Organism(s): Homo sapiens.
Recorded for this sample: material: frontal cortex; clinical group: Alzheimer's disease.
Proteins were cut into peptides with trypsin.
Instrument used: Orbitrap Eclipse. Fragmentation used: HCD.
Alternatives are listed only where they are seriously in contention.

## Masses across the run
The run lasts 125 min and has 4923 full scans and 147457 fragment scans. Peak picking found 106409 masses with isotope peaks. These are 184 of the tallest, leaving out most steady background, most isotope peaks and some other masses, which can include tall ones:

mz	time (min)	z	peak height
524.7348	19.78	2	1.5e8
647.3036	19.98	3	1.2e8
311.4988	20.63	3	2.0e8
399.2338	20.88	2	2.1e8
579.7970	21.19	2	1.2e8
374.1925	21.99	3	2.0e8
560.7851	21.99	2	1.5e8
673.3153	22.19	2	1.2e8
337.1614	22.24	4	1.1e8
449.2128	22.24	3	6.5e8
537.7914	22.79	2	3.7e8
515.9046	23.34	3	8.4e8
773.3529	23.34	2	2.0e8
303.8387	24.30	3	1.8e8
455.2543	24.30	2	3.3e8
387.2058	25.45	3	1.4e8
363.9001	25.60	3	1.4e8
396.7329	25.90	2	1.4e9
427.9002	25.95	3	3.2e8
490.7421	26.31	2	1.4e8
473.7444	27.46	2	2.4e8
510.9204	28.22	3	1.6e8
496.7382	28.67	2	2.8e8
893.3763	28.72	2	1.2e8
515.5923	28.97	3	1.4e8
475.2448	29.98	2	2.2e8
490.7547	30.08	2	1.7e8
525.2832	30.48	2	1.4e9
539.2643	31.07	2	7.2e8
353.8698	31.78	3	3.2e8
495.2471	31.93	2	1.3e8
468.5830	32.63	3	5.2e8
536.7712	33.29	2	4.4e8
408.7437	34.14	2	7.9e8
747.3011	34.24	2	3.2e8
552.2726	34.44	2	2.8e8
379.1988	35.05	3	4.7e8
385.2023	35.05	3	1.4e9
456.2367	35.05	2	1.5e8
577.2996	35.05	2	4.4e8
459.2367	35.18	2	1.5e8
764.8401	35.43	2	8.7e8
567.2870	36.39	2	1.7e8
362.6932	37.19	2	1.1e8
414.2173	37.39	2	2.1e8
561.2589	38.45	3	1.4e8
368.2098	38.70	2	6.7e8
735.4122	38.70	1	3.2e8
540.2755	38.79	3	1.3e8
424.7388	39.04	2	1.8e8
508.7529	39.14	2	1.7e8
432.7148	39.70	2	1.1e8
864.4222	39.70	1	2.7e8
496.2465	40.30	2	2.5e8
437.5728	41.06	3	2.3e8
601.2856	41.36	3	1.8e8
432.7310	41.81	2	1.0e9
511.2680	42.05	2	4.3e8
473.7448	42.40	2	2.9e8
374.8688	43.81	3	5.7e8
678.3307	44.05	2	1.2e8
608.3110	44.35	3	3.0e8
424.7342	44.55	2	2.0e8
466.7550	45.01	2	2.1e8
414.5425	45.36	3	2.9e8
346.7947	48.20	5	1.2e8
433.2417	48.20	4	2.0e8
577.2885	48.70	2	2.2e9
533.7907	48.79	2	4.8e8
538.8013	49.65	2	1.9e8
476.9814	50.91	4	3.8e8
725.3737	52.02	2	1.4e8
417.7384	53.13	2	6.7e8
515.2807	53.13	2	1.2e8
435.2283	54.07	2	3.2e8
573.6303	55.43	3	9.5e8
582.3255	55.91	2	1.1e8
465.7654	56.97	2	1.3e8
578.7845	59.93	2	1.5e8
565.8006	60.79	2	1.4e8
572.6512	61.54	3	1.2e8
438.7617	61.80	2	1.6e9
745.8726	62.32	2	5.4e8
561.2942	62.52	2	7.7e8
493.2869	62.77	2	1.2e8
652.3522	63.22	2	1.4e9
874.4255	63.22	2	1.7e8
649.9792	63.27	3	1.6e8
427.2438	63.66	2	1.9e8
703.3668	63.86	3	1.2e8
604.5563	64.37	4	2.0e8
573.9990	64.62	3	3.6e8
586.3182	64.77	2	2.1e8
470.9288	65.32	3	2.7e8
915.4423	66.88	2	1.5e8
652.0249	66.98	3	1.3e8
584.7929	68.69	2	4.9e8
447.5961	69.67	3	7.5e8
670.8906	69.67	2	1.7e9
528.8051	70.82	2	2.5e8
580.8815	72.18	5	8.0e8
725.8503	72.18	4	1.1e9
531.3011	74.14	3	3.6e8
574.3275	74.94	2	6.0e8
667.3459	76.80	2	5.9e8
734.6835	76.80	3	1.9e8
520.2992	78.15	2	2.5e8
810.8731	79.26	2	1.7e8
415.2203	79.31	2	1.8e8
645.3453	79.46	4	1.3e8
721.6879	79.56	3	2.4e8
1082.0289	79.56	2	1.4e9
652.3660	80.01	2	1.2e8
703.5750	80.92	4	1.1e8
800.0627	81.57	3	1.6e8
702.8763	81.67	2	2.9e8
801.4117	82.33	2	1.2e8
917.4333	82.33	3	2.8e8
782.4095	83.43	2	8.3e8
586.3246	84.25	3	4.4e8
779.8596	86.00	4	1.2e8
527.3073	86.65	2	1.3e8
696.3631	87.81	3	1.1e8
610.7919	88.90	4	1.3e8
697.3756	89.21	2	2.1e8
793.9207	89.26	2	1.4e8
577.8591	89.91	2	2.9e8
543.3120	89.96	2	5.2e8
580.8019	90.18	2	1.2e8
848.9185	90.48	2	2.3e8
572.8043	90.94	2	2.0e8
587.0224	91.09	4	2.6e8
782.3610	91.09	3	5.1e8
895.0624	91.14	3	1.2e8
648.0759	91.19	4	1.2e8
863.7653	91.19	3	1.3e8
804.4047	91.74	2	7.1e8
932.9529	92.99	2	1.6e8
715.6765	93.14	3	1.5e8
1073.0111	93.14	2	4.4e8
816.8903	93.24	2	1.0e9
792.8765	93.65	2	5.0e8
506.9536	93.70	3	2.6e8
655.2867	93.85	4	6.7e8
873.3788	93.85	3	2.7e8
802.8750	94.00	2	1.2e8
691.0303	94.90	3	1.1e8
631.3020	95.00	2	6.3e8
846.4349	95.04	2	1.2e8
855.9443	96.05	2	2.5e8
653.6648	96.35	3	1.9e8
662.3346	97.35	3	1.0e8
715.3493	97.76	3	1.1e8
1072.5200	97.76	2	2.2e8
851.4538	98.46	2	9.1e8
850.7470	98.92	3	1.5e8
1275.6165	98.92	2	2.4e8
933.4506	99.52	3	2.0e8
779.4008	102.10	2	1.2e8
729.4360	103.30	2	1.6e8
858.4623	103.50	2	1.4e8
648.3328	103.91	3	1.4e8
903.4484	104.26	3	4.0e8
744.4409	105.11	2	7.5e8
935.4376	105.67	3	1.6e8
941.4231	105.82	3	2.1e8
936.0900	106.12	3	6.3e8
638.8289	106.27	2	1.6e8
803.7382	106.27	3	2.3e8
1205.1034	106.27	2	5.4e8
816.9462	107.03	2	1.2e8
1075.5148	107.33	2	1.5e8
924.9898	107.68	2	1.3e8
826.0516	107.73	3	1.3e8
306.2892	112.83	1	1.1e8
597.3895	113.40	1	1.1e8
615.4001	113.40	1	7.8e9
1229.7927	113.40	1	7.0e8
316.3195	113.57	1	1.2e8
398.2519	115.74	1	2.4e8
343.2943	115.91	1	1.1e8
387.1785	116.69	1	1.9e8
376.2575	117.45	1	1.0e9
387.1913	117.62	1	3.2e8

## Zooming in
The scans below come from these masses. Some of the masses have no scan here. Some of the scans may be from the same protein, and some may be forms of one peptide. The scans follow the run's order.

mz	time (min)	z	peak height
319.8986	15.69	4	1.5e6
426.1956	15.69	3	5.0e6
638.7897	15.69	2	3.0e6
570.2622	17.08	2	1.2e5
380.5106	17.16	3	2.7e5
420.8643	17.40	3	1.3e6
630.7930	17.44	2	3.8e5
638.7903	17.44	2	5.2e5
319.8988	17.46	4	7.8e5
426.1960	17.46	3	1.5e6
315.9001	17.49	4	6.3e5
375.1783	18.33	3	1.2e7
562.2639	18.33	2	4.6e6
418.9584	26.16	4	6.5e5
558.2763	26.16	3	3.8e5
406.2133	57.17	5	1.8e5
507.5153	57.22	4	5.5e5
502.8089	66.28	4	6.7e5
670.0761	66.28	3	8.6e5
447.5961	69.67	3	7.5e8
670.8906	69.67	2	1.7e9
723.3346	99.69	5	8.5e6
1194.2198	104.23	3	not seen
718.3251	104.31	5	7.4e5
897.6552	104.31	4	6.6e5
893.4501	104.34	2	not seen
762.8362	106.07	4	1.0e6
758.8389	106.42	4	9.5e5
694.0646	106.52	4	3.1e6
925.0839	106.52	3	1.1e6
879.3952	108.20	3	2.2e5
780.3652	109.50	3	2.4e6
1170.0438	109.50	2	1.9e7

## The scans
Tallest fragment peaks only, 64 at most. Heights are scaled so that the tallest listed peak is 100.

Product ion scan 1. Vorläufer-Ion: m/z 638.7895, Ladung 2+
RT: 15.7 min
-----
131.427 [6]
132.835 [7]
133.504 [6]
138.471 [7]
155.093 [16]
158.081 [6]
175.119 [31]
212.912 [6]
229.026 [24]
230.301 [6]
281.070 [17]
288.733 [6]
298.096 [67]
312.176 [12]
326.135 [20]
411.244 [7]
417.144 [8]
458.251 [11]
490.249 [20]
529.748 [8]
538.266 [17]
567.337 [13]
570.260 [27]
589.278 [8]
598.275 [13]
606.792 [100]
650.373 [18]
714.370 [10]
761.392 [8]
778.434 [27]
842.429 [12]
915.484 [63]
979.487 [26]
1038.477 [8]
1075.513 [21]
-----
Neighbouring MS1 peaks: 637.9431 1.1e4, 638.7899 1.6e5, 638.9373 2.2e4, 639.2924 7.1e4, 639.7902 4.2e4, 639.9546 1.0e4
Top candidate: HC(+57.02)HQM(+15.99)GVVHR (prob. 0.99)
Peak identities:
175.119,y1
298.096,b2
312.176,y2
411.244,y3
417.144,b3-H2O
458.251,y8-CH4SO++
490.249,y8++
538.266,y9-CH4SO++
567.337,y5
570.260,y9++
606.792,parent-CH4SO++
650.373,y6-CH4SO
714.370,y6
778.434,y7-CH4SO
842.429,y7
915.484,y8-CH4SO
979.487,y8
1075.513,y9-CH4SO

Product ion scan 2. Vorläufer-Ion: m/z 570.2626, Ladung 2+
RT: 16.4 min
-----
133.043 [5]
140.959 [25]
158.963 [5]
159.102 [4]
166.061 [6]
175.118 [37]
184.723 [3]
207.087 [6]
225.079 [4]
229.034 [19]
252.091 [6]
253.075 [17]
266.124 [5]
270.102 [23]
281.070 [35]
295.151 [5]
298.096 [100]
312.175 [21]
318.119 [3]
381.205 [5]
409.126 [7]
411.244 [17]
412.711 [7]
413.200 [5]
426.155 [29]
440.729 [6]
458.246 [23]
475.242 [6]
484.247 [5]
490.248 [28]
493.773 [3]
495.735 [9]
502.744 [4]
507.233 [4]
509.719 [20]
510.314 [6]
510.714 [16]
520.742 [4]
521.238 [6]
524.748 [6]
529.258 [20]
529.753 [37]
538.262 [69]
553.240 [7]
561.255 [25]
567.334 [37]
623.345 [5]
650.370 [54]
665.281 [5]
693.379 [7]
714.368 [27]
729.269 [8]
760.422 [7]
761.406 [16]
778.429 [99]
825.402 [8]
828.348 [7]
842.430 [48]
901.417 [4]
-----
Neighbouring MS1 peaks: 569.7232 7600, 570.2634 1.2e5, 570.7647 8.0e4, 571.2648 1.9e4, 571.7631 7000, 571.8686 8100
Compared with scan 1, this peptide measures about 137.05 Da lighter. Recurring here: scan 1's y1, y2, y3, y5, y6, y7 and y8++.
Top candidate: C(+57.02)HQM(+15.99)GVVHR (prob. 0.99)
Peak identities:
133.043,a1
175.118,y1
266.124,internal-HQ
270.102,a2
295.151,y2-NH3
298.096,b2
312.175,y2
409.126,b3-NH3
411.244,y3
413.200,y7-NH3++
426.155,b3
458.246,y8-CH4SO++
490.248,y8++
510.314,y4
538.262,parent-CH4SO++
561.255,parent-H2O++
567.334,y5
650.370,y6-CH4SO
665.281,b6-CH4SO
714.368,y6
729.269,b6
778.429,y7-CH4SO
825.402,y7-NH3
828.348,b7
842.430,y7

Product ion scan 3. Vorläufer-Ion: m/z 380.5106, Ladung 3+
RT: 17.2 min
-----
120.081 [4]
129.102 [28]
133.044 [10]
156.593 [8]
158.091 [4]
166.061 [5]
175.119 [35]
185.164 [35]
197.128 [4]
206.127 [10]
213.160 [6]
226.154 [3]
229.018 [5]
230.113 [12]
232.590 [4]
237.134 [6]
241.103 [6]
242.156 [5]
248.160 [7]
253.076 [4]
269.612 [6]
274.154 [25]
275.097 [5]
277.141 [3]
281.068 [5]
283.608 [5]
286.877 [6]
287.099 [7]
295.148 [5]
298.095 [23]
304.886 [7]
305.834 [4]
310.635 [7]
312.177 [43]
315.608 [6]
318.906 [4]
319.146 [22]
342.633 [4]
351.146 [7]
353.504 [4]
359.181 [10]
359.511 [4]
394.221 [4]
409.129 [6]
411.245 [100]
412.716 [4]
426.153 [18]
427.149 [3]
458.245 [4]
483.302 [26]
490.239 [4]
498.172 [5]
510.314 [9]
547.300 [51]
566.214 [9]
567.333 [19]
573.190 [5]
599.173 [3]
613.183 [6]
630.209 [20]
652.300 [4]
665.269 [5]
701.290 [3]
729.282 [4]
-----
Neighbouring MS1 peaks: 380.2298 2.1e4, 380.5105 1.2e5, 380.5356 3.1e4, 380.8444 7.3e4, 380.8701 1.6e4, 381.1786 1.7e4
The same neutral mass as scan 2, in a different charge state. Recurring here: that scan's b2, b3, b6, y1, y2, y3, y4 and y5.
Top candidate: C(+57.02)HQM(+15.99)GVVHR (prob. 0.99)
Peak identities:
133.044,a1
156.593,y2++
158.091,y1-NH3
175.119,y1
206.127,y3++
237.134,internal-VH
287.099,b4++
295.148,y2-NH3
298.095,b2
312.177,y2
315.608,b5++
394.221,y3-NH3
409.129,b3-NH3
411.245,y3
426.153,b3
510.314,y4
566.214,b5-CH4SO
567.333,y5
573.190,b4
613.183,b5-NH3
630.209,b5
729.282,b6

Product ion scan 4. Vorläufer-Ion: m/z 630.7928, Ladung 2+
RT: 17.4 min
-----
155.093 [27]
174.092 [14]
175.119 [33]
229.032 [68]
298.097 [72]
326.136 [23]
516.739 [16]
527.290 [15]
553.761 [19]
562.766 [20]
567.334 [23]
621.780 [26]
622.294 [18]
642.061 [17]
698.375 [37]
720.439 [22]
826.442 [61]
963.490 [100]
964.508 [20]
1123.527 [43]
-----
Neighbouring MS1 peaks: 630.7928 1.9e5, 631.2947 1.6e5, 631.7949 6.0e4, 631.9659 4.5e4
Compared with scan 1, the neutral mass is about 15.99 Da lighter. Recurring here: scan 1's b2, y1 and y5. Shifted by that mass: scan 1's y6 to 698.375, y7 to 826.442, y8 to 963.490.
Top candidate: HC(+57.02)HQMGVVHR (prob. 0.99)
Peak identities:
175.119,y1
298.097,b2
567.334,y5
698.375,y6
826.442,y7
963.490,y8
1123.527,y9

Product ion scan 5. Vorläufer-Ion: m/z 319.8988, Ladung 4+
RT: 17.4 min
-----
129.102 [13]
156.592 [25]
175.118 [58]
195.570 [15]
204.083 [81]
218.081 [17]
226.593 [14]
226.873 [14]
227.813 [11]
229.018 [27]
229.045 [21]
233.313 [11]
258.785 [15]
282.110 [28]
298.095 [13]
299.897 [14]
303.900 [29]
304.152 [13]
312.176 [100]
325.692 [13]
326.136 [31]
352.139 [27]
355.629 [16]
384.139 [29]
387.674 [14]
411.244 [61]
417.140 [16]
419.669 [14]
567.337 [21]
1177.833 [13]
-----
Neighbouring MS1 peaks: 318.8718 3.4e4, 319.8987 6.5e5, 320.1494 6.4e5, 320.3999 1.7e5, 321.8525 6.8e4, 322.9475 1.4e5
Same neutral mass as scan 1, at another charge, but 2 min later. Shared peaks include scan 1's b2, y1, y2, y3 and y5.
Top candidate: HC(+57.02)HQM(+15.99)GVVHR (prob. 0.99)
Peak identities:
156.592,y2++
175.118,y1
218.081,b3++
282.110,b4++
298.095,b2
303.900,parent-CH4SO++++
304.152,parent-CH4SO++++ isotope
312.176,y2
355.629,b5++
384.139,b6++
411.244,y3
417.140,b3-H2O
567.337,y5

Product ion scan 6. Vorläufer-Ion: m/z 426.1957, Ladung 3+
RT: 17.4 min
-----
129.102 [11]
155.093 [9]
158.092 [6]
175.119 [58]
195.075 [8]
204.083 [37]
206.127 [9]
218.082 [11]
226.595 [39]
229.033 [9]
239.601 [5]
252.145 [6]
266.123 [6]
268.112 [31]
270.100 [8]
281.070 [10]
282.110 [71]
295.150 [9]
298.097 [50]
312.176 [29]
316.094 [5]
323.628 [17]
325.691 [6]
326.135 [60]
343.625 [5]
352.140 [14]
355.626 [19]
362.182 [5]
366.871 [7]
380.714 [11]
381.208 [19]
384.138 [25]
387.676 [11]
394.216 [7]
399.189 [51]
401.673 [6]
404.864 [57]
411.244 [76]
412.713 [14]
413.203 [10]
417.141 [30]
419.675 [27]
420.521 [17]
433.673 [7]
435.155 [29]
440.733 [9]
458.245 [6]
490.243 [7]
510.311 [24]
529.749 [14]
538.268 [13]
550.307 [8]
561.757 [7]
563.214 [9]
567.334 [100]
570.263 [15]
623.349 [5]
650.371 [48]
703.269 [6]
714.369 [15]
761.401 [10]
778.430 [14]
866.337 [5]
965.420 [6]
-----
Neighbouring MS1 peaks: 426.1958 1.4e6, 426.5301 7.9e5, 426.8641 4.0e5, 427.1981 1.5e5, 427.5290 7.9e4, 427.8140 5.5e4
Same neutral mass as scan 5, in a different charge state and at about the same time. Shared peaks include that scan's b3++, b4++, b5++, b6++, y1, y2, y3 and y5.
Top candidate: HC(+57.02)HQM(+15.99)GVVHR (prob. 0.99)
Peak identities:
158.092,y1-NH3
175.119,y1
206.127,y3++
218.082,b3++
266.123,internal-HQ
270.100,a2
282.110,b4++
295.150,y2-NH3
298.097,b2
312.176,y2
355.626,b5++
384.138,b6++
394.216,y3-NH3
404.864,parent-CH4SO+++
411.244,y3
413.203,y7-NH3++
417.141,b3-H2O
420.521,parent-NH3+++
433.673,b7++
435.155,b3
458.245,y8-CH4SO++
490.243,y8++
510.311,y4
550.307,y5-NH3
561.757,y9-NH3++
563.214,b4
567.334,y5
570.263,y9++
650.371,y6-CH4SO
703.269,b6-CH4SO
714.369,y6
778.430,y7-CH4SO
866.337,b7

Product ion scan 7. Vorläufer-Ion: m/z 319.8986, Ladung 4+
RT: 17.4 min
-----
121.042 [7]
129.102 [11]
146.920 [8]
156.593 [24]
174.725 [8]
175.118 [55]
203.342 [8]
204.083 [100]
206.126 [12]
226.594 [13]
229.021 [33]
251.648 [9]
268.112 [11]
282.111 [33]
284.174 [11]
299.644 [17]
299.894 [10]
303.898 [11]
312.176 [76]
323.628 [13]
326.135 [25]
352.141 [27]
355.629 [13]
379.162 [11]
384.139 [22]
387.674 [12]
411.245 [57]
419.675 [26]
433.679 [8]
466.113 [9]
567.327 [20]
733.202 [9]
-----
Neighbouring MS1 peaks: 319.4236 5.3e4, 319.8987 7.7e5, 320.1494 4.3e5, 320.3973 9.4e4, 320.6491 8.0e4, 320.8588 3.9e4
Same neutral mass as scan 6, in a different charge state and at about the same time. The peaks in common include scan 6's b5++, b6++, b7++, y1, y2, y3, y3++ and y5.
Top candidate: HC(+57.02)HQM(+15.99)GVVHR (prob. 0.99)
Peak identities:
156.593,y2++
175.118,y1
206.126,y3++
282.111,b4++
284.174,y5++
303.898,parent-CH4SO++++
312.176,y2
355.629,b5++
384.139,b6++
411.245,y3
433.679,b7++
567.327,y5

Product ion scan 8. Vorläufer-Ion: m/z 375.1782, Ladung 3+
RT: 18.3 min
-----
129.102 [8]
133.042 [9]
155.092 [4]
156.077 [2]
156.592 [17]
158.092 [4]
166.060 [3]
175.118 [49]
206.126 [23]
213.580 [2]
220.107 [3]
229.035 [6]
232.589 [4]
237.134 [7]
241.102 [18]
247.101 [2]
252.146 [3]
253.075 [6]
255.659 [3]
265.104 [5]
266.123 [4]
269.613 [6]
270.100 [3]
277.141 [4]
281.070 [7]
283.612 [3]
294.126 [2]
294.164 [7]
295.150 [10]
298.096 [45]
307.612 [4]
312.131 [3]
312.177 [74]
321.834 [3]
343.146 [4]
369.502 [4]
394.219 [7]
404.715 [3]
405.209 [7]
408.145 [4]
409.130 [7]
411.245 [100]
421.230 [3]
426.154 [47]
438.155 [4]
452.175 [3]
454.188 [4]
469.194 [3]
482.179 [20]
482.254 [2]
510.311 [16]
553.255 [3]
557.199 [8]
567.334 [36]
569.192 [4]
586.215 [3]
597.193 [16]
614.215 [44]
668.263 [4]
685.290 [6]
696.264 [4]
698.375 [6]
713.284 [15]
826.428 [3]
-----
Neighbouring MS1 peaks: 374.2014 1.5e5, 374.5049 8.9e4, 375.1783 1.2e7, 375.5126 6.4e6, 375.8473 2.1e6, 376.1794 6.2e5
Compared with scan 3, this peptide measures about 16.00 Da lighter. The peaks in common include that scan's b3, y1, y2, y2++, y3, y3++, y4 and y5. Shifted by that mass, divided by the ion's charge: scan 3's b4 to 557.199, b5 to 614.215, b5++ to 307.612, b6 to 713.284.
Top candidate: C(+57.02)HQMGVVHR (prob. 0.99)
Peak identities:
133.042,a1
156.592,y2++
158.092,y1-NH3
175.118,y1
206.126,y3++
213.580,b3++
237.134,internal-VH
255.659,y4++
266.123,internal-HQ
270.100,a2
294.164,y2-H2O
295.150,y2-NH3
298.096,b2
307.612,b5++
312.177,y2
321.834,y8+++
369.502,parent-NH3+++
394.219,y3-NH3
405.209,y7-NH3++
408.145,b3-H2O
409.130,b3-NH3
411.245,y3
426.154,b3
454.188,internal-HQMG
482.254,y8++
510.311,y4
557.199,b4
567.334,y5
597.193,b5-NH3
614.215,b5
685.290,a6
698.375,y6
713.284,b6
826.428,y7

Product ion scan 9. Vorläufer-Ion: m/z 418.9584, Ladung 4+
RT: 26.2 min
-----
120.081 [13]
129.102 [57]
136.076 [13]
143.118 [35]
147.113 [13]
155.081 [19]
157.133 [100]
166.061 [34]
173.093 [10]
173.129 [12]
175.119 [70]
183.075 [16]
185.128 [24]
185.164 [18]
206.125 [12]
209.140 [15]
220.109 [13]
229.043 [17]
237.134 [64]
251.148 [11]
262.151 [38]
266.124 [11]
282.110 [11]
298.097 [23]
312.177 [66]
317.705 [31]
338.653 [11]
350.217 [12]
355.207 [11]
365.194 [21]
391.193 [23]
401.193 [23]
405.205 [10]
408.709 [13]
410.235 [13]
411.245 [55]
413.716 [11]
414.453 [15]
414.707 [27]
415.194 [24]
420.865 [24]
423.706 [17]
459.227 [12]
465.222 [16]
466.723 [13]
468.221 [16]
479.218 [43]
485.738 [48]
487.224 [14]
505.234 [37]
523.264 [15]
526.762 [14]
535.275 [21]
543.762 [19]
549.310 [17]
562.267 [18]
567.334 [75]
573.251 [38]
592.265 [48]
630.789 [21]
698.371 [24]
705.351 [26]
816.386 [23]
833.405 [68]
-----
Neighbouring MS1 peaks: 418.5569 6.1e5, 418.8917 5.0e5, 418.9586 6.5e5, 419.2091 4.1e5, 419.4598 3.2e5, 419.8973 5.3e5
Relative to scan 4, the neutral mass is about 412.23 Da heavier. The peaks in common include that scan's y1, y5 and y6.
Top candidate: EAVLHC(+57.02)HQMGVVHR (prob. 0.99)
Peak identities:
173.093,a2
175.119,y1
183.075,b2-H2O
206.125,y3++
312.177,y2
350.217,internal-VLH
405.205,y7-NH3++
411.245,y3
413.716,y7++
414.453,parent-H2O++++
414.707,parent-NH3++++
415.194,b7-H2O++
420.865,y10+++
479.218,b8-H2O++
562.267,y9++
567.334,y5
573.251,b10-H2O++
630.789,y10++
698.371,y6

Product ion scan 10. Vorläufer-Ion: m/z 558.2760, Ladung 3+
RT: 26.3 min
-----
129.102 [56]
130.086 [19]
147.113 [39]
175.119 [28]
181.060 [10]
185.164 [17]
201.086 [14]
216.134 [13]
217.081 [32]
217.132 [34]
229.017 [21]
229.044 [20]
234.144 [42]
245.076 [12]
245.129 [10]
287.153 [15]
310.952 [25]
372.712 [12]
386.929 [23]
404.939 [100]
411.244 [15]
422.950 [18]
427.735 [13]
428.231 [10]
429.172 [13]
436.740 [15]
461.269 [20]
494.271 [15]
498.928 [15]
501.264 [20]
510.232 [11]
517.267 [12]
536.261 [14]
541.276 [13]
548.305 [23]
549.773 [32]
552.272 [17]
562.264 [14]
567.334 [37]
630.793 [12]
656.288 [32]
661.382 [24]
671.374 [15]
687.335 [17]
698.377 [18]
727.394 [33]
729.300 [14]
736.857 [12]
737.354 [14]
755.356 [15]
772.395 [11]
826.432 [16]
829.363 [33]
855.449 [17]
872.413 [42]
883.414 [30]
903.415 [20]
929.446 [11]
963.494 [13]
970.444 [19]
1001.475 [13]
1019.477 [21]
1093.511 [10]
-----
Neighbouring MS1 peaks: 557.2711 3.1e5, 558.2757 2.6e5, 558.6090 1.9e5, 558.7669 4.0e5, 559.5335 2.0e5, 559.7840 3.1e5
The same neutral mass as scan 9, at another charge and at about the same time. Recurring here: scan 9's y1, y3, y5, y6, y9++ and y10++.
Top candidate: EAVLHC(+57.02)HQMGVVHR (prob. 0.99)
Peak identities:
175.119,y1
201.086,b2
411.244,y3
552.272,parent-H2O+++
562.264,y9++
567.334,y5
630.793,y10++
687.335,y11++
698.377,y6
826.432,y7
963.494,y8

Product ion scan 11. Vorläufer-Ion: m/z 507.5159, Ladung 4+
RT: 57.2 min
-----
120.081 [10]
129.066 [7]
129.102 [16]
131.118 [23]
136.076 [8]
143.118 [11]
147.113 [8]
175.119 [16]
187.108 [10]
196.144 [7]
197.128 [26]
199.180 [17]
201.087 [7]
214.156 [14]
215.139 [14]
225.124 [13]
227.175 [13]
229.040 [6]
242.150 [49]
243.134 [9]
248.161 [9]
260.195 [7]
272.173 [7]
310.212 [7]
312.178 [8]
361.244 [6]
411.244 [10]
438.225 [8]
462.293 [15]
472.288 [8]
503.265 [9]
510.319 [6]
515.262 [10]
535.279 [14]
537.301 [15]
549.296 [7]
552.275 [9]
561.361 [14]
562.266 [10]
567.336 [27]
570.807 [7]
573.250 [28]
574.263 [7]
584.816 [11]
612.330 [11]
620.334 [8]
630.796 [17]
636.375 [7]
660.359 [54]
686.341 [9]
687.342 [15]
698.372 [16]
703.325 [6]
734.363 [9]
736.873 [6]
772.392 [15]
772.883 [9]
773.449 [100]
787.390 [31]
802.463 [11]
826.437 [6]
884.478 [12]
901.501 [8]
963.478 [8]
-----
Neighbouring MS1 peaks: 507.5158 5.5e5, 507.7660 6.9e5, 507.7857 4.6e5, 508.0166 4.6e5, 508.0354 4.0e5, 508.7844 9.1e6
Compared with scan 10, the neutral mass is about 354.23 Da heavier. The peaks in common include that scan's y1, y3, y5, y6, y7, y9++, y10++ and y11++.
Top candidate: QILEAVLHC(+57.02)HQMGVVHR (prob. 0.99)
Peak identities:
175.119,y1
214.156,a2
225.124,b2-NH3
242.150,b2
312.178,y2
411.244,y3
503.265,parent-NH3++++
510.319,y4
515.262,y13+++
537.301,b5-H2O
562.266,y9++
567.336,y5
630.796,y10++
636.375,b6-H2O
687.342,y11++
698.372,y6
736.873,y12++
772.392,y13++
826.437,y7

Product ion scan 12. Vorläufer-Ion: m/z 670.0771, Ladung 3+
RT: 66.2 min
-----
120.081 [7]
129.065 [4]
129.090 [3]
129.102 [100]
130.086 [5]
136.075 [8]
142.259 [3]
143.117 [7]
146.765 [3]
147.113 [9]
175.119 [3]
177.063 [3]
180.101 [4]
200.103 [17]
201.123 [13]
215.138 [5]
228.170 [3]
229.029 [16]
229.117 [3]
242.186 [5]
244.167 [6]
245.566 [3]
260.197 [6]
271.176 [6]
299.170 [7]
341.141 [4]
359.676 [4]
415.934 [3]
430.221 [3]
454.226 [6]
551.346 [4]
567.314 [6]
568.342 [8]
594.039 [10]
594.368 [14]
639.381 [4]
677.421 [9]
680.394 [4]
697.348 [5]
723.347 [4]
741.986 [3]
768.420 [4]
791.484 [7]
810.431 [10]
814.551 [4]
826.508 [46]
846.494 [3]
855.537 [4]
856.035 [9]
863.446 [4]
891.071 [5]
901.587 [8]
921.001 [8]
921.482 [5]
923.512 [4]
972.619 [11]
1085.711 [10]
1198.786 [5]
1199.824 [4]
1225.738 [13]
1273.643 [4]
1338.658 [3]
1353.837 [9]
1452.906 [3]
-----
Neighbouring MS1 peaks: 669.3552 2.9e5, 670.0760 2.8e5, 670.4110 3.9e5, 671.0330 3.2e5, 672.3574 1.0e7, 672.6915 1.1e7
Top candidate: DLKPENLLLASKLKGAAVK (prob. 0.99)
Peak identities:
129.102,y1-H2O
130.086,y1-NH3
147.113,y1
200.103,internal-GAA
201.123,a2
228.170,y2-H2O
229.117,b2
299.170,internal-GAAV
454.226,internal-PENL
567.314,internal-PENLL
594.039,y17+++
594.368,y17+++ isotope
680.394,internal-PENLLL
697.348,b6
810.431,b7
814.551,y8
826.508,y16++
846.494,b16++
901.587,y9
923.512,b8
972.619,y10
1085.711,y11
1198.786,y12

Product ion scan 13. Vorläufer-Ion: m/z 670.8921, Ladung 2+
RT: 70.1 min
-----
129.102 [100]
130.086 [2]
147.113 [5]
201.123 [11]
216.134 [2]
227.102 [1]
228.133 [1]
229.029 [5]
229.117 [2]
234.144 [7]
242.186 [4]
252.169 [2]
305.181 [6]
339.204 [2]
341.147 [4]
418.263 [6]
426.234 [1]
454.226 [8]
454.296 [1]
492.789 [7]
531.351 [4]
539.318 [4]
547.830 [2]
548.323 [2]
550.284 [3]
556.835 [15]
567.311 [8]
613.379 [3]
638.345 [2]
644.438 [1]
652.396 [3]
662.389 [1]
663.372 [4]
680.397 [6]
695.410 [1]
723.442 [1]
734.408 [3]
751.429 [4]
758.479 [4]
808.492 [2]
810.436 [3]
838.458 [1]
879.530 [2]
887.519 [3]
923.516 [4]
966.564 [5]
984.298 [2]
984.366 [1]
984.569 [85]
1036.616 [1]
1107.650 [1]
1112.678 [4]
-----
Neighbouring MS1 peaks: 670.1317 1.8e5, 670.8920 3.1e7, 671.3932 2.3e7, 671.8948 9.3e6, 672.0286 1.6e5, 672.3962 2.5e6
Relative to scan 12, this peptide measures about 667.44 Da lighter. Shared peaks include that scan's b2, b7, b8 and y1. Shifted by that mass, divided by the ion's charge: scan 12's y9 to 234.144 (y2 here), y10 to 305.181 (y3 here), y11 to 418.263 (y4 here), y12 to 531.351 (y5 here), y16++ to 492.789 (y9++ here).
Top candidate: DLKPENLLLASK (prob. 0.99)
Peak identities:
129.102,y1-H2O
130.086,y1-NH3
147.113,y1
201.123,a2
216.134,y2-H2O
227.102,internal-PE
228.133,internal-NL
229.117,b2
234.144,y2
242.186,internal-LK
305.181,y3
339.204,b3-H2O
341.147,internal-PEN
418.263,y4
454.226,internal-PENL
492.789,y9++
531.351,y5
547.830,y10-H2O++
548.323,y10-NH3++
556.835,y10++
567.311,internal-PENLL
613.379,y11++
644.438,y6
662.389,parent-NH3++
680.397,internal-PENLLL
758.479,y7
810.436,b7
887.519,y8
923.516,b8
966.564,y9-H2O
984.569,y9
1036.616,b9
1107.650,b10
1112.678,y10

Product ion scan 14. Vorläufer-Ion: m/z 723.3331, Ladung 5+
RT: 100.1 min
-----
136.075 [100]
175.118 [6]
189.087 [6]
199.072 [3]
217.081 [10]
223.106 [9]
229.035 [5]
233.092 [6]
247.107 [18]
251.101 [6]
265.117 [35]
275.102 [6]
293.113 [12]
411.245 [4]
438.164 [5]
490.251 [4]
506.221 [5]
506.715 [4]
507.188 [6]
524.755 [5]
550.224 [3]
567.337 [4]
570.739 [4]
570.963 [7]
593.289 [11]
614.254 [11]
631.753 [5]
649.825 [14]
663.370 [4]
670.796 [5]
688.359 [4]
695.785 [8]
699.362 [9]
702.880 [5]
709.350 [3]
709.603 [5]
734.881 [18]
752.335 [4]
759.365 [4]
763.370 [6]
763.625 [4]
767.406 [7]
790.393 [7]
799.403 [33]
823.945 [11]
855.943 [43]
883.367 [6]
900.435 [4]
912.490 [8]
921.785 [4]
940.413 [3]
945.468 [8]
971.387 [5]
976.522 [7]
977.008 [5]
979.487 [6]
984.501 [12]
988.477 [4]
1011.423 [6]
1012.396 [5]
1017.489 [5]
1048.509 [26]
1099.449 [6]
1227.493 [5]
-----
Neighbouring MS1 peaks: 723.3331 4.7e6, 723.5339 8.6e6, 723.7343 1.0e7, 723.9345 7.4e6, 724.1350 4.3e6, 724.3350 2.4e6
Top candidate: EYYSEADASHC(+57.02)IQQILEAVLH(+15.99)C(+57.02)HQM(+15.99)GVVHR (prob. 0.15); or EYYSEADASH(+15.99)C(+57.02)IQQILEAVLHC(+57.02)HQM(+15.99)GVVHR (prob. 0.15)
Peak identities (best match):
136.075,imm. Y
175.118,y1
265.117,a2
275.102,b2-H2O
293.113,b2
411.245,y3
438.164,b3-H2O
490.251,y8++
567.337,y5
767.406,y19+++
900.435,y15-H2O++
979.487,y8

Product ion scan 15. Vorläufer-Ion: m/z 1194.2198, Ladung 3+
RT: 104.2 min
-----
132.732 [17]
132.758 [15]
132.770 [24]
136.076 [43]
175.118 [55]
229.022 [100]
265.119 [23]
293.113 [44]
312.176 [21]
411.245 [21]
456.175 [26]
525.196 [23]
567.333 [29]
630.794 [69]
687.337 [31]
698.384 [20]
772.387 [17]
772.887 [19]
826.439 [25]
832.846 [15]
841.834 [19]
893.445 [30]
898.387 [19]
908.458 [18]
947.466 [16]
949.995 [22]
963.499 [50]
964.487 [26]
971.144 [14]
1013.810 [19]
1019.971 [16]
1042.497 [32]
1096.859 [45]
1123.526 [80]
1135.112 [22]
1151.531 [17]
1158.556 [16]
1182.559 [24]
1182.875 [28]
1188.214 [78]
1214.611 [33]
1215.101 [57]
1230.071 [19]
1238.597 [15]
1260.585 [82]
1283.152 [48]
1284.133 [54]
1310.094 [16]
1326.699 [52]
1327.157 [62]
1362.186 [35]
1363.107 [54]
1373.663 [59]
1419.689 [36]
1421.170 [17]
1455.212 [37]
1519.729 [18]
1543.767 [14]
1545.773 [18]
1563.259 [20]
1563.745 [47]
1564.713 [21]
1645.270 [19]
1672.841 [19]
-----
Relative to scan 11, this peptide measures about 1553.60 Da heavier. Shared peaks include scan 11's y2, y3, y5, y6, y7, y10++, y11++ and y13++.
Top candidate: EYYSEADASHC(+57.02)IQQILEAVLHC(+57.02)HQMGVVHR (prob. 0.99)
Peak identities:
136.076,imm. Y
175.118,y1
265.119,a2
293.113,b2
312.176,y2
411.245,y3
456.175,b3
525.196,b4-H2O
567.333,y5
630.794,y10++
687.337,y11++
698.384,y6
772.387,y13++
772.887,y13++ isotope
826.439,y7
832.846,b14-H2O++
841.834,b14++
893.445,y15++
898.387,b15++
949.995,y16++
963.499,y8
1042.497,y27+++
1096.859,y28+++
1123.526,y9
1188.214,parent-H2O+++
1214.611,y20++
1260.585,y10
1283.152,y21++
1362.186,y23++
1373.663,y11
1419.689,y24++
1455.212,y25++
1519.729,y26++
1543.767,y13
1563.259,y27++
1672.841,y14

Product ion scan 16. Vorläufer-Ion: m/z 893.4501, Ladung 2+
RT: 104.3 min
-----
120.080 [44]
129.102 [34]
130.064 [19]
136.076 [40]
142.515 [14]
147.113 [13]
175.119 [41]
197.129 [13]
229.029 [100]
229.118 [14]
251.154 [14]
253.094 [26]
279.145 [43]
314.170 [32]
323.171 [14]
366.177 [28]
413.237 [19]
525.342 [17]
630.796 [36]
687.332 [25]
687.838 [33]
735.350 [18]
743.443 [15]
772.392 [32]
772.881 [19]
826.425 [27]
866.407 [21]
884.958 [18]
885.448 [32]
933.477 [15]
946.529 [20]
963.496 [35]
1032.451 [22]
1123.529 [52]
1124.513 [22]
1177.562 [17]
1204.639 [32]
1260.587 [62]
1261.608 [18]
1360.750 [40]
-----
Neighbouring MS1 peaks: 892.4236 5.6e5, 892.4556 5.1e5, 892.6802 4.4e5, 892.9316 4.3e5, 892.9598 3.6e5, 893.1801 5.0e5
Against scan 10, the neutral mass is about 113.08 Da heavier. The peaks in common include scan 10's y1, y7, y8, y10++ and y11++. Shifted by that mass: that scan's b2 to 314.170 (b3 here).
Top candidate: LEAVLHC(+57.02)HQMGVVHR (prob. 0.99)
Peak identities:
175.119,y1
314.170,b3
413.237,b4
630.796,y10++
687.332,y11++
687.838,y11++ isotope
772.392,y13++
826.425,y7
963.496,y8
1123.529,y9
1260.587,y10

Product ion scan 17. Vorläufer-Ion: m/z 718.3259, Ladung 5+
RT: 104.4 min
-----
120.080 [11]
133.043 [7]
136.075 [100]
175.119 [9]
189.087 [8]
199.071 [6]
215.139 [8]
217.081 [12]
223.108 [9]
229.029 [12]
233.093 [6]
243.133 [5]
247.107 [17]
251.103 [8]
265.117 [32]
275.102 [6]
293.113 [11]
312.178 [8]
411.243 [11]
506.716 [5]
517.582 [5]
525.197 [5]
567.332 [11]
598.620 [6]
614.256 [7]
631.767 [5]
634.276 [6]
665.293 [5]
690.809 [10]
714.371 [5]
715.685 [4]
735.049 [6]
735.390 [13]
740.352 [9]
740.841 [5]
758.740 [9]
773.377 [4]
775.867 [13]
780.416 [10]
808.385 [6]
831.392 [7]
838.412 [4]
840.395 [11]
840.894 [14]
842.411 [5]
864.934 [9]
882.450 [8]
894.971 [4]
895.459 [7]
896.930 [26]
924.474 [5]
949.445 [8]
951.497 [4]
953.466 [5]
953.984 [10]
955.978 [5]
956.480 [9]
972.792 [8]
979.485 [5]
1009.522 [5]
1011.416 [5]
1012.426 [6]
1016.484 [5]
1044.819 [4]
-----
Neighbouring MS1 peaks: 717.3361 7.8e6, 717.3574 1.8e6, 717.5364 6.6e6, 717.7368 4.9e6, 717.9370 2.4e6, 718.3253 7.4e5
Compared with scan 15, the neutral mass is about 6.96 Da heavier. Shared peaks include scan 15's b2, y1, y2, y3 and y5. Shifted by that mass, divided by the ion's charge: scan 15's y10++ to 634.276, y11++ to 690.809, y13++ to 775.867, y15++ to 896.930, y16++ to 953.466.
Top candidate: EYYSEADASHC(+57.02)IQQILEAVLHC(+47.98)HQM(+15.99)GVVHR (prob. 0.85)
Peak identities:
133.043,imm. C(cam)
136.075,imm. Y
175.119,y1
189.087,internal-SE-CO
199.071,internal-SE-H2O
215.139,internal-LE-CO
217.081,internal-SE
223.108,internal-YS-CO
233.093,internal-YS-H2O
243.133,internal-LE
251.103,internal-YS
265.117,a2
275.102,b2-H2O
293.113,b2
312.178,y2
411.243,y3
517.582,y13+++
525.197,b4-H2O
567.332,y5
634.276,y10++
690.809,y11++
714.371,y6
740.352,y12++
775.867,y13++
808.385,y14-CH4SO++
831.392,y14-H2O++
840.395,y14++
840.894,y14++ isotope
864.934,y15-CH4SO++
896.930,y15++
953.466,y16++
972.792,y25+++
979.485,y8
1044.819,y27+++

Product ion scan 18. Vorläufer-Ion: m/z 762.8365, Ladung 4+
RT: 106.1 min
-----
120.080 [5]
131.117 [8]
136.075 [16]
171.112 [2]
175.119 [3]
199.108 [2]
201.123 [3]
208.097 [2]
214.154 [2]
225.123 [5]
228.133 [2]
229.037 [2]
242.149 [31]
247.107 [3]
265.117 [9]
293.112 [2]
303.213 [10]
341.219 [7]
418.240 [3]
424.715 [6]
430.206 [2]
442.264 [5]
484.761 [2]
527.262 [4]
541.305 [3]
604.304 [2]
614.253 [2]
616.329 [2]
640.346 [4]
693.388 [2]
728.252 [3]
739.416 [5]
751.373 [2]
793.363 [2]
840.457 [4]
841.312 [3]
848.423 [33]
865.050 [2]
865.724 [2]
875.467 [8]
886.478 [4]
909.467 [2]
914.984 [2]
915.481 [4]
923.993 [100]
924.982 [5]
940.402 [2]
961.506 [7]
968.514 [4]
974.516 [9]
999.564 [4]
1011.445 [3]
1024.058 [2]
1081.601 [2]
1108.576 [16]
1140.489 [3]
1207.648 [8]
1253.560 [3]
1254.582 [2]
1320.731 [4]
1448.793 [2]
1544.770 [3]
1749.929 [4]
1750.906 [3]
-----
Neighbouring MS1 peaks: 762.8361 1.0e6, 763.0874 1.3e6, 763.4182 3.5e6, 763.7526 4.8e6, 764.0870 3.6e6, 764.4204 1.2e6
Against scan 15, this peptide measures about 532.32 Da lighter. Recurring here: that scan's b2. Shifted by that mass, divided by the ion's charge: scan 15's y10 to 728.252 (y5 here), y13 to 1011.445 (y8 here), y27+++ to 865.050 (y22+++ here).
Top candidate: EYYSEADASHC(+57.02)IQQILEAVLHC(+57.02)HQM(+15.99) (prob. 0.70); or EYYSEADASHC(+57.02)IQQILEAVLH(+15.99)C(+57.02)HQM (prob. 0.10); or EYYSEADASHC(+57.02)IQQILEAVLHC(+57.02)H(+15.99)QM (prob. 0.10)
Peak identities (best match):
136.075,imm. Y
265.117,a2
293.112,b2
728.252,y5
865.050,y22+++
940.402,y7
1011.445,y8
1140.489,y9
1253.560,y10

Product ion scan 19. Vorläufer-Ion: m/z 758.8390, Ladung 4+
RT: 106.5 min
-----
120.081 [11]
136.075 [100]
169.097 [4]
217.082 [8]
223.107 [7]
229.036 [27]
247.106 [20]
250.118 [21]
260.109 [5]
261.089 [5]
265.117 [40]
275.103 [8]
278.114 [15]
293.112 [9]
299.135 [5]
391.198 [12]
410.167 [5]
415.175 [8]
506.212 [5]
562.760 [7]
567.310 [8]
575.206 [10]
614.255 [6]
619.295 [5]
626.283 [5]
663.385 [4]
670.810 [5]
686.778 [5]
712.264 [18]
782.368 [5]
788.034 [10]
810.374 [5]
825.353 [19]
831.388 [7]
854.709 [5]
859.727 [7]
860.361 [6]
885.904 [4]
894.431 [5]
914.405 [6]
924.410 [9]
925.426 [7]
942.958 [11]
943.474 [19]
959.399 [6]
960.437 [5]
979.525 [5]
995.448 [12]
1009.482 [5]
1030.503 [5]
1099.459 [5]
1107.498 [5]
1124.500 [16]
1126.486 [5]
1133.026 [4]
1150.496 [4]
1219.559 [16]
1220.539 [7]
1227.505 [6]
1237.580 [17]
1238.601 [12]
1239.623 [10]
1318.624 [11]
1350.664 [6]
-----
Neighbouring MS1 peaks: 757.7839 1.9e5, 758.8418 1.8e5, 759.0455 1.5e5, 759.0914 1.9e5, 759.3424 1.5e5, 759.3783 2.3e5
Against scan 15, the neutral mass is about 548.31 Da lighter. Shared peaks include scan 15's b2. Shifted by that mass, divided by the ion's charge: that scan's y9 to 575.206 (y4 here), y10 to 712.264 (y5 here), y11 to 825.353 (y6 here), y13 to 995.448 (y8 here), y15++ to 619.295 (y10++ here).
Top candidate: EYYSEADASHC(+57.02)IQQILEAVLHC(+57.02)HQM (prob. 0.99)
Peak identities:
136.075,imm. Y
217.082,internal-SE
260.109,y2-H2O
261.089,y2-NH3
265.117,a2
275.103,b2-H2O
278.114,y2
293.112,b2
415.175,y3
562.760,y9++
575.206,y4
619.295,y10++
712.264,y5
825.353,y6
859.727,y22+++
924.410,y7
995.448,y8
1124.500,y9
1219.559,y10-H2O
1220.539,y10-NH3
1237.580,y10
1350.664,y11

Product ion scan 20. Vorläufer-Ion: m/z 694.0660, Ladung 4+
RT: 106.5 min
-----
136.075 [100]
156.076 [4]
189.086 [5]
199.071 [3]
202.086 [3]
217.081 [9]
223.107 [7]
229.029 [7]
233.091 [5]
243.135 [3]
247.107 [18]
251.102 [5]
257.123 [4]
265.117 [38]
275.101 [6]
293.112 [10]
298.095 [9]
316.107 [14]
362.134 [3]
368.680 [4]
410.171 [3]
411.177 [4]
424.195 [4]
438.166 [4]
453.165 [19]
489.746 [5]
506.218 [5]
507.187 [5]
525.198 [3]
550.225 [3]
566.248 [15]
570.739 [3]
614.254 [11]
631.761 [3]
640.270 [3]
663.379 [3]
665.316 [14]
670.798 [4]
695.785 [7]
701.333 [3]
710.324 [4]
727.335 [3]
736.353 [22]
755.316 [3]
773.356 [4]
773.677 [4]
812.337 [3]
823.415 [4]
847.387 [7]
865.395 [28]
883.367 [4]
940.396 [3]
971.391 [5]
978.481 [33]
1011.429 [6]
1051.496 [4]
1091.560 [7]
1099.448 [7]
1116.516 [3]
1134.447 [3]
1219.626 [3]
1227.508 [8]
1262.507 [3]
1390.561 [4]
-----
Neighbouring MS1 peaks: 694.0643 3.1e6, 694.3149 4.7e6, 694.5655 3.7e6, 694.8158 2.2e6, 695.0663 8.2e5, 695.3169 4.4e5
Relative to scan 19, the neutral mass is about 259.09 Da lighter. Recurring here: that scan's b2. Moved by the same mass: that scan's y4 to 316.107 (y2 here), y5 to 453.165 (y3 here), y6 to 566.248 (y4 here), y7 to 665.316 (y5 here), y8 to 736.353 (y6 here).
Top candidate: EYYSEADASHC(+57.02)IQQILEAVLHC(+57.02)H (prob. 0.99)
Peak identities:
136.075,imm. Y
156.076,y1
189.086,internal-SE-CO
199.071,internal-SE-H2O
217.081,internal-SE
223.107,internal-YS-CO
233.091,internal-YS-H2O
243.135,internal-LE
251.102,internal-YS
257.123,internal-QQ
265.117,a2
275.101,b2-H2O
293.112,b2
298.095,y2-H2O
316.107,y2
368.680,y6++
411.177,internal-HC(+57.02)I
424.195,y7-H2O++
438.166,b3-H2O
453.165,y3
489.746,y8++
525.198,b4-H2O
566.248,y4
665.316,y5
701.333,y18+++
736.353,y6
773.356,y20+++
847.387,y7-H2O
865.395,y7
978.481,y8
1051.496,y18++
1091.560,y9
1219.626,y10

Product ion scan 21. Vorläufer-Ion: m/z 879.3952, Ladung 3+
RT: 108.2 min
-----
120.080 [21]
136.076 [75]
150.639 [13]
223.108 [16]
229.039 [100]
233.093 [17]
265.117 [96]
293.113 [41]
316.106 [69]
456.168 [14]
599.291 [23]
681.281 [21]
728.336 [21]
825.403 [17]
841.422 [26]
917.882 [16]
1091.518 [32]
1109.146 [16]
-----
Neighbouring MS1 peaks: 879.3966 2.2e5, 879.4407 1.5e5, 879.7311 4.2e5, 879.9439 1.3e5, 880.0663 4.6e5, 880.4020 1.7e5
Compared with scan 20, this peptide measures about 137.07 Da lighter. Recurring here: scan 20's b2. Moved by the same mass: that scan's y6 to 599.291 (y5 here), y7 to 728.336 (y6 here), y8 to 841.422 (y7 here).
Top candidate: EYYSEADASHC(+57.02)IQQILEAVLHC(+57.02) (prob. 0.90)
Peak identities:
136.076,imm. Y
265.117,a2
293.113,b2
316.106,y2
456.168,b3
599.291,y5
728.336,y6
841.422,y7

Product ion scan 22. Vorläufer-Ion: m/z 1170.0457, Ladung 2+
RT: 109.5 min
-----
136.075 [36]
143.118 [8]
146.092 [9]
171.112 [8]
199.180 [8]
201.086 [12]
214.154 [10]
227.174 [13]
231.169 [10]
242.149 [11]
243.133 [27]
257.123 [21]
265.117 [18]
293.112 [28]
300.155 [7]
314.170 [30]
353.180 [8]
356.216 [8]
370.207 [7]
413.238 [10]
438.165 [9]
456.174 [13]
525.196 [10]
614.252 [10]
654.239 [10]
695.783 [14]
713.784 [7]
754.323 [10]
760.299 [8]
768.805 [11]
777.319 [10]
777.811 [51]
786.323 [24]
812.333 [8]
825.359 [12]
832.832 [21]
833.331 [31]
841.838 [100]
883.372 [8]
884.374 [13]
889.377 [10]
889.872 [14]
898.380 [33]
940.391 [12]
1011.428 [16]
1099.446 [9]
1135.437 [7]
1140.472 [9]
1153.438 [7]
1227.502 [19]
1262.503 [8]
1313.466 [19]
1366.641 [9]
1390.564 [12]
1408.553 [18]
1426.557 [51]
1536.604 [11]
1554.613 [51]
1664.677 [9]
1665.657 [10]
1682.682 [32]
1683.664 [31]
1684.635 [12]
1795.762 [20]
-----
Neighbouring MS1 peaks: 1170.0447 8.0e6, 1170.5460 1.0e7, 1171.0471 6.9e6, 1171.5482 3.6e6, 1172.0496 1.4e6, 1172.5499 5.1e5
Relative to scan 15, the neutral mass is about 1241.56 Da lighter. The peaks in common include scan 15's b2, b3, b14++ and b15++.
Top candidate: EYYSEADASHC(+57.02)IQQILEAVL (prob. 0.90)
Peak identities:
136.075,imm. Y
143.118,internal-AV-CO
171.112,internal-AV
199.180,internal-IL-CO
201.086,internal-EA
214.154,internal-IQ-CO
227.174,internal-IL
231.169,y2
242.149,internal-IQ
243.133,internal-LE
257.123,internal-QQ
265.117,a2
293.112,b2
300.155,internal-EAV
314.170,internal-LEA
356.216,internal-ILE
370.207,internal-IQQ
413.238,y4-H2O
438.165,b3-H2O
456.174,b3
525.196,b4-H2O
654.239,b5-H2O
713.784,b12++
768.805,b13-H2O++
777.811,b13++
832.832,b14-H2O++
833.331,b14-NH3++
841.838,b14++
889.377,b15-H2O++
889.872,b15-NH3++
898.380,b15++
1135.437,b10-H2O
1153.438,b10
1313.466,b11
1408.553,b12-H2O
1426.557,b12
1536.604,b13-H2O
1554.613,b13
1664.677,b14-H2O
1665.657,b14-NH3
1682.682,b14
1795.762,b15

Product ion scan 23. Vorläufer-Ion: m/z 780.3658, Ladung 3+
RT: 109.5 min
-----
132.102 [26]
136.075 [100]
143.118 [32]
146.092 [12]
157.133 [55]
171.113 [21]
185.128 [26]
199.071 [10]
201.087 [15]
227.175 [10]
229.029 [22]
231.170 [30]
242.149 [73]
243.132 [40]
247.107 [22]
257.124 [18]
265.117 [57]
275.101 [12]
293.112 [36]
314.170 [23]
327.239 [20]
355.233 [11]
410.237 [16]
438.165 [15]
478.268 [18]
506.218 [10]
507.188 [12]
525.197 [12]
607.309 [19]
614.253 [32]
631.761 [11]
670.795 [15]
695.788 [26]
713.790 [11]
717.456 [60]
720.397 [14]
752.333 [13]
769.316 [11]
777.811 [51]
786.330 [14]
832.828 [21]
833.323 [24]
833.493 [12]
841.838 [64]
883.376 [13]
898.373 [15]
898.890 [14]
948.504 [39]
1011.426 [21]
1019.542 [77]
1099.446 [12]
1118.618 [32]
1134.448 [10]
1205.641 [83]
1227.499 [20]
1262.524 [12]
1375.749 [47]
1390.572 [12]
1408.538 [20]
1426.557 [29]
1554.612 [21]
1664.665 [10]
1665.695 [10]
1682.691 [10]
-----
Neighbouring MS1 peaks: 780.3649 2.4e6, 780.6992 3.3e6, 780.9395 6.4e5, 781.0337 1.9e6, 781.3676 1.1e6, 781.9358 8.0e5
The same neutral mass as scan 22, in a different charge state and at about the same time. The peaks in common include that scan's b2, b12, b13, b13++, b14++, b15++ and y2.
Top candidate: EYYSEADASHC(+57.02)IQQILEAVL (prob. 0.90)
Peak identities:
132.102,y1
136.075,imm. Y
231.170,y2
265.117,a2
275.101,b2-H2O
293.112,b2
314.170,internal-LEA
355.233,internal-QIL
438.165,b3-H2O
525.197,b4-H2O
777.811,b13++
832.828,b14-H2O++
833.323,b14-NH3++
841.838,b14++
898.373,b15++
1408.538,b12-H2O
1426.557,b12
1554.612,b13
1664.665,b14-H2O

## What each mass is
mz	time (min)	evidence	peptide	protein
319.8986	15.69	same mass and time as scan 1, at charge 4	HC(+57.02)HQM(+15.99)GVVHR	CAMK2A (or a close relative)
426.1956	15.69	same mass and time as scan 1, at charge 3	HC(+57.02)HQM(+15.99)GVVHR	CAMK2A (or a close relative)
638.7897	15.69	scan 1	HC(+57.02)HQM(+15.99)GVVHR	CAMK2A (or a close relative)
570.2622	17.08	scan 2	C(+57.02)HQM(+15.99)GVVHR	CAMK2A (or a close relative)
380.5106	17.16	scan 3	C(+57.02)HQM(+15.99)GVVHR	CAMK2A (or a close relative)
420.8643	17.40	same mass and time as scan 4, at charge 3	HC(+57.02)HQMGVVHR	CAMK2A (or a close relative)
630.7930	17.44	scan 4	HC(+57.02)HQMGVVHR	CAMK2A (or a close relative)
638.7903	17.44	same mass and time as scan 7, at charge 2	HC(+57.02)HQM(+15.99)GVVHR	CAMK2A (or a close relative)
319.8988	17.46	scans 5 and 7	HC(+57.02)HQM(+15.99)GVVHR	CAMK2A (or a close relative)
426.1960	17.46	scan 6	HC(+57.02)HQM(+15.99)GVVHR	CAMK2A (or a close relative)
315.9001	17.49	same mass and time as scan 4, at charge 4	HC(+57.02)HQMGVVHR	CAMK2A (or a close relative)
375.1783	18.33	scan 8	C(+57.02)HQMGVVHR	CAMK2A (or a close relative)
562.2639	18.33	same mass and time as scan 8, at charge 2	C(+57.02)HQMGVVHR	CAMK2A (or a close relative)
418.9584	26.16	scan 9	EAVLHC(+57.02)HQMGVVHR	CAMK2A (or a close relative)
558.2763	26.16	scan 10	EAVLHC(+57.02)HQMGVVHR	CAMK2A (or a close relative)
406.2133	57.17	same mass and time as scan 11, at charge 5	QILEAVLHC(+57.02)HQMGVVHR	CAMK2A (or a close relative)
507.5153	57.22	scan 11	QILEAVLHC(+57.02)HQMGVVHR	CAMK2A (or a close relative)
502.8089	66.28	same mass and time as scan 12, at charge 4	DLKPENLLLASKLKGAAVK	CAMK2A
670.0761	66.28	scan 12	DLKPENLLLASKLKGAAVK	CAMK2A
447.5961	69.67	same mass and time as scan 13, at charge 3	DLKPENLLLASK	CAMK2A (or a close relative)
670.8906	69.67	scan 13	DLKPENLLLASK	CAMK2A (or a close relative)
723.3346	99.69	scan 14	EYYSEADASHC(+57.02)IQQILEAVLH(+15.99)C(+57.02)HQM(+15.99)GVVHR (only a guess)	CAMK2A (or a close relative), if the peptide is right
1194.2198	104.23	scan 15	EYYSEADASHC(+57.02)IQQILEAVLHC(+57.02)HQMGVVHR	CAMK2A (or a close relative)
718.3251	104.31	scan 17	EYYSEADASHC(+57.02)IQQILEAVLHC(+47.98)HQM(+15.99)GVVHR	CAMK2A (or a close relative)
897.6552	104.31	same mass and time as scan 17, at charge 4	EYYSEADASHC(+57.02)IQQILEAVLHC(+47.98)HQM(+15.99)GVVHR	CAMK2A (or a close relative)
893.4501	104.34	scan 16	LEAVLHC(+57.02)HQMGVVHR	CAMK2A (or a close relative)
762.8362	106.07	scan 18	EYYSEADASHC(+57.02)IQQILEAVLHC(+57.02)HQM(+15.99) (site uncertain)	CAMK2A (or a close relative)
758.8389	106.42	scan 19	EYYSEADASHC(+57.02)IQQILEAVLHC(+57.02)HQM	CAMK2A (or a close relative)
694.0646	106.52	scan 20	EYYSEADASHC(+57.02)IQQILEAVLHC(+57.02)H	CAMK2A (or a close relative)
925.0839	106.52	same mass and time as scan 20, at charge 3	EYYSEADASHC(+57.02)IQQILEAVLHC(+57.02)H	CAMK2A (or a close relative)
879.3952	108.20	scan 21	EYYSEADASHC(+57.02)IQQILEAVLHC(+57.02)	CAMK2A (or a close relative)
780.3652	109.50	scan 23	EYYSEADASHC(+57.02)IQQILEAVL	CAMK2A (or a close relative)
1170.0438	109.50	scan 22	EYYSEADASHC(+57.02)IQQILEAVL	CAMK2A (or a close relative)

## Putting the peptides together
- Scans 1, 2, 3, 4, 5, 6, 7, 8, 9, 10, 11, 12, 13, 15, 16, 17, 18, 19, 20, 21, 22 and 23: 12 peptides of Calcium/calmodulin-dependent protein kinase type II subunit alpha (CAMK2A, Q9UQM7). These scans cover residues 105-153 of its 478 residues. 11 of the peptides could also come from a close relative. Scan 14 may belong here too.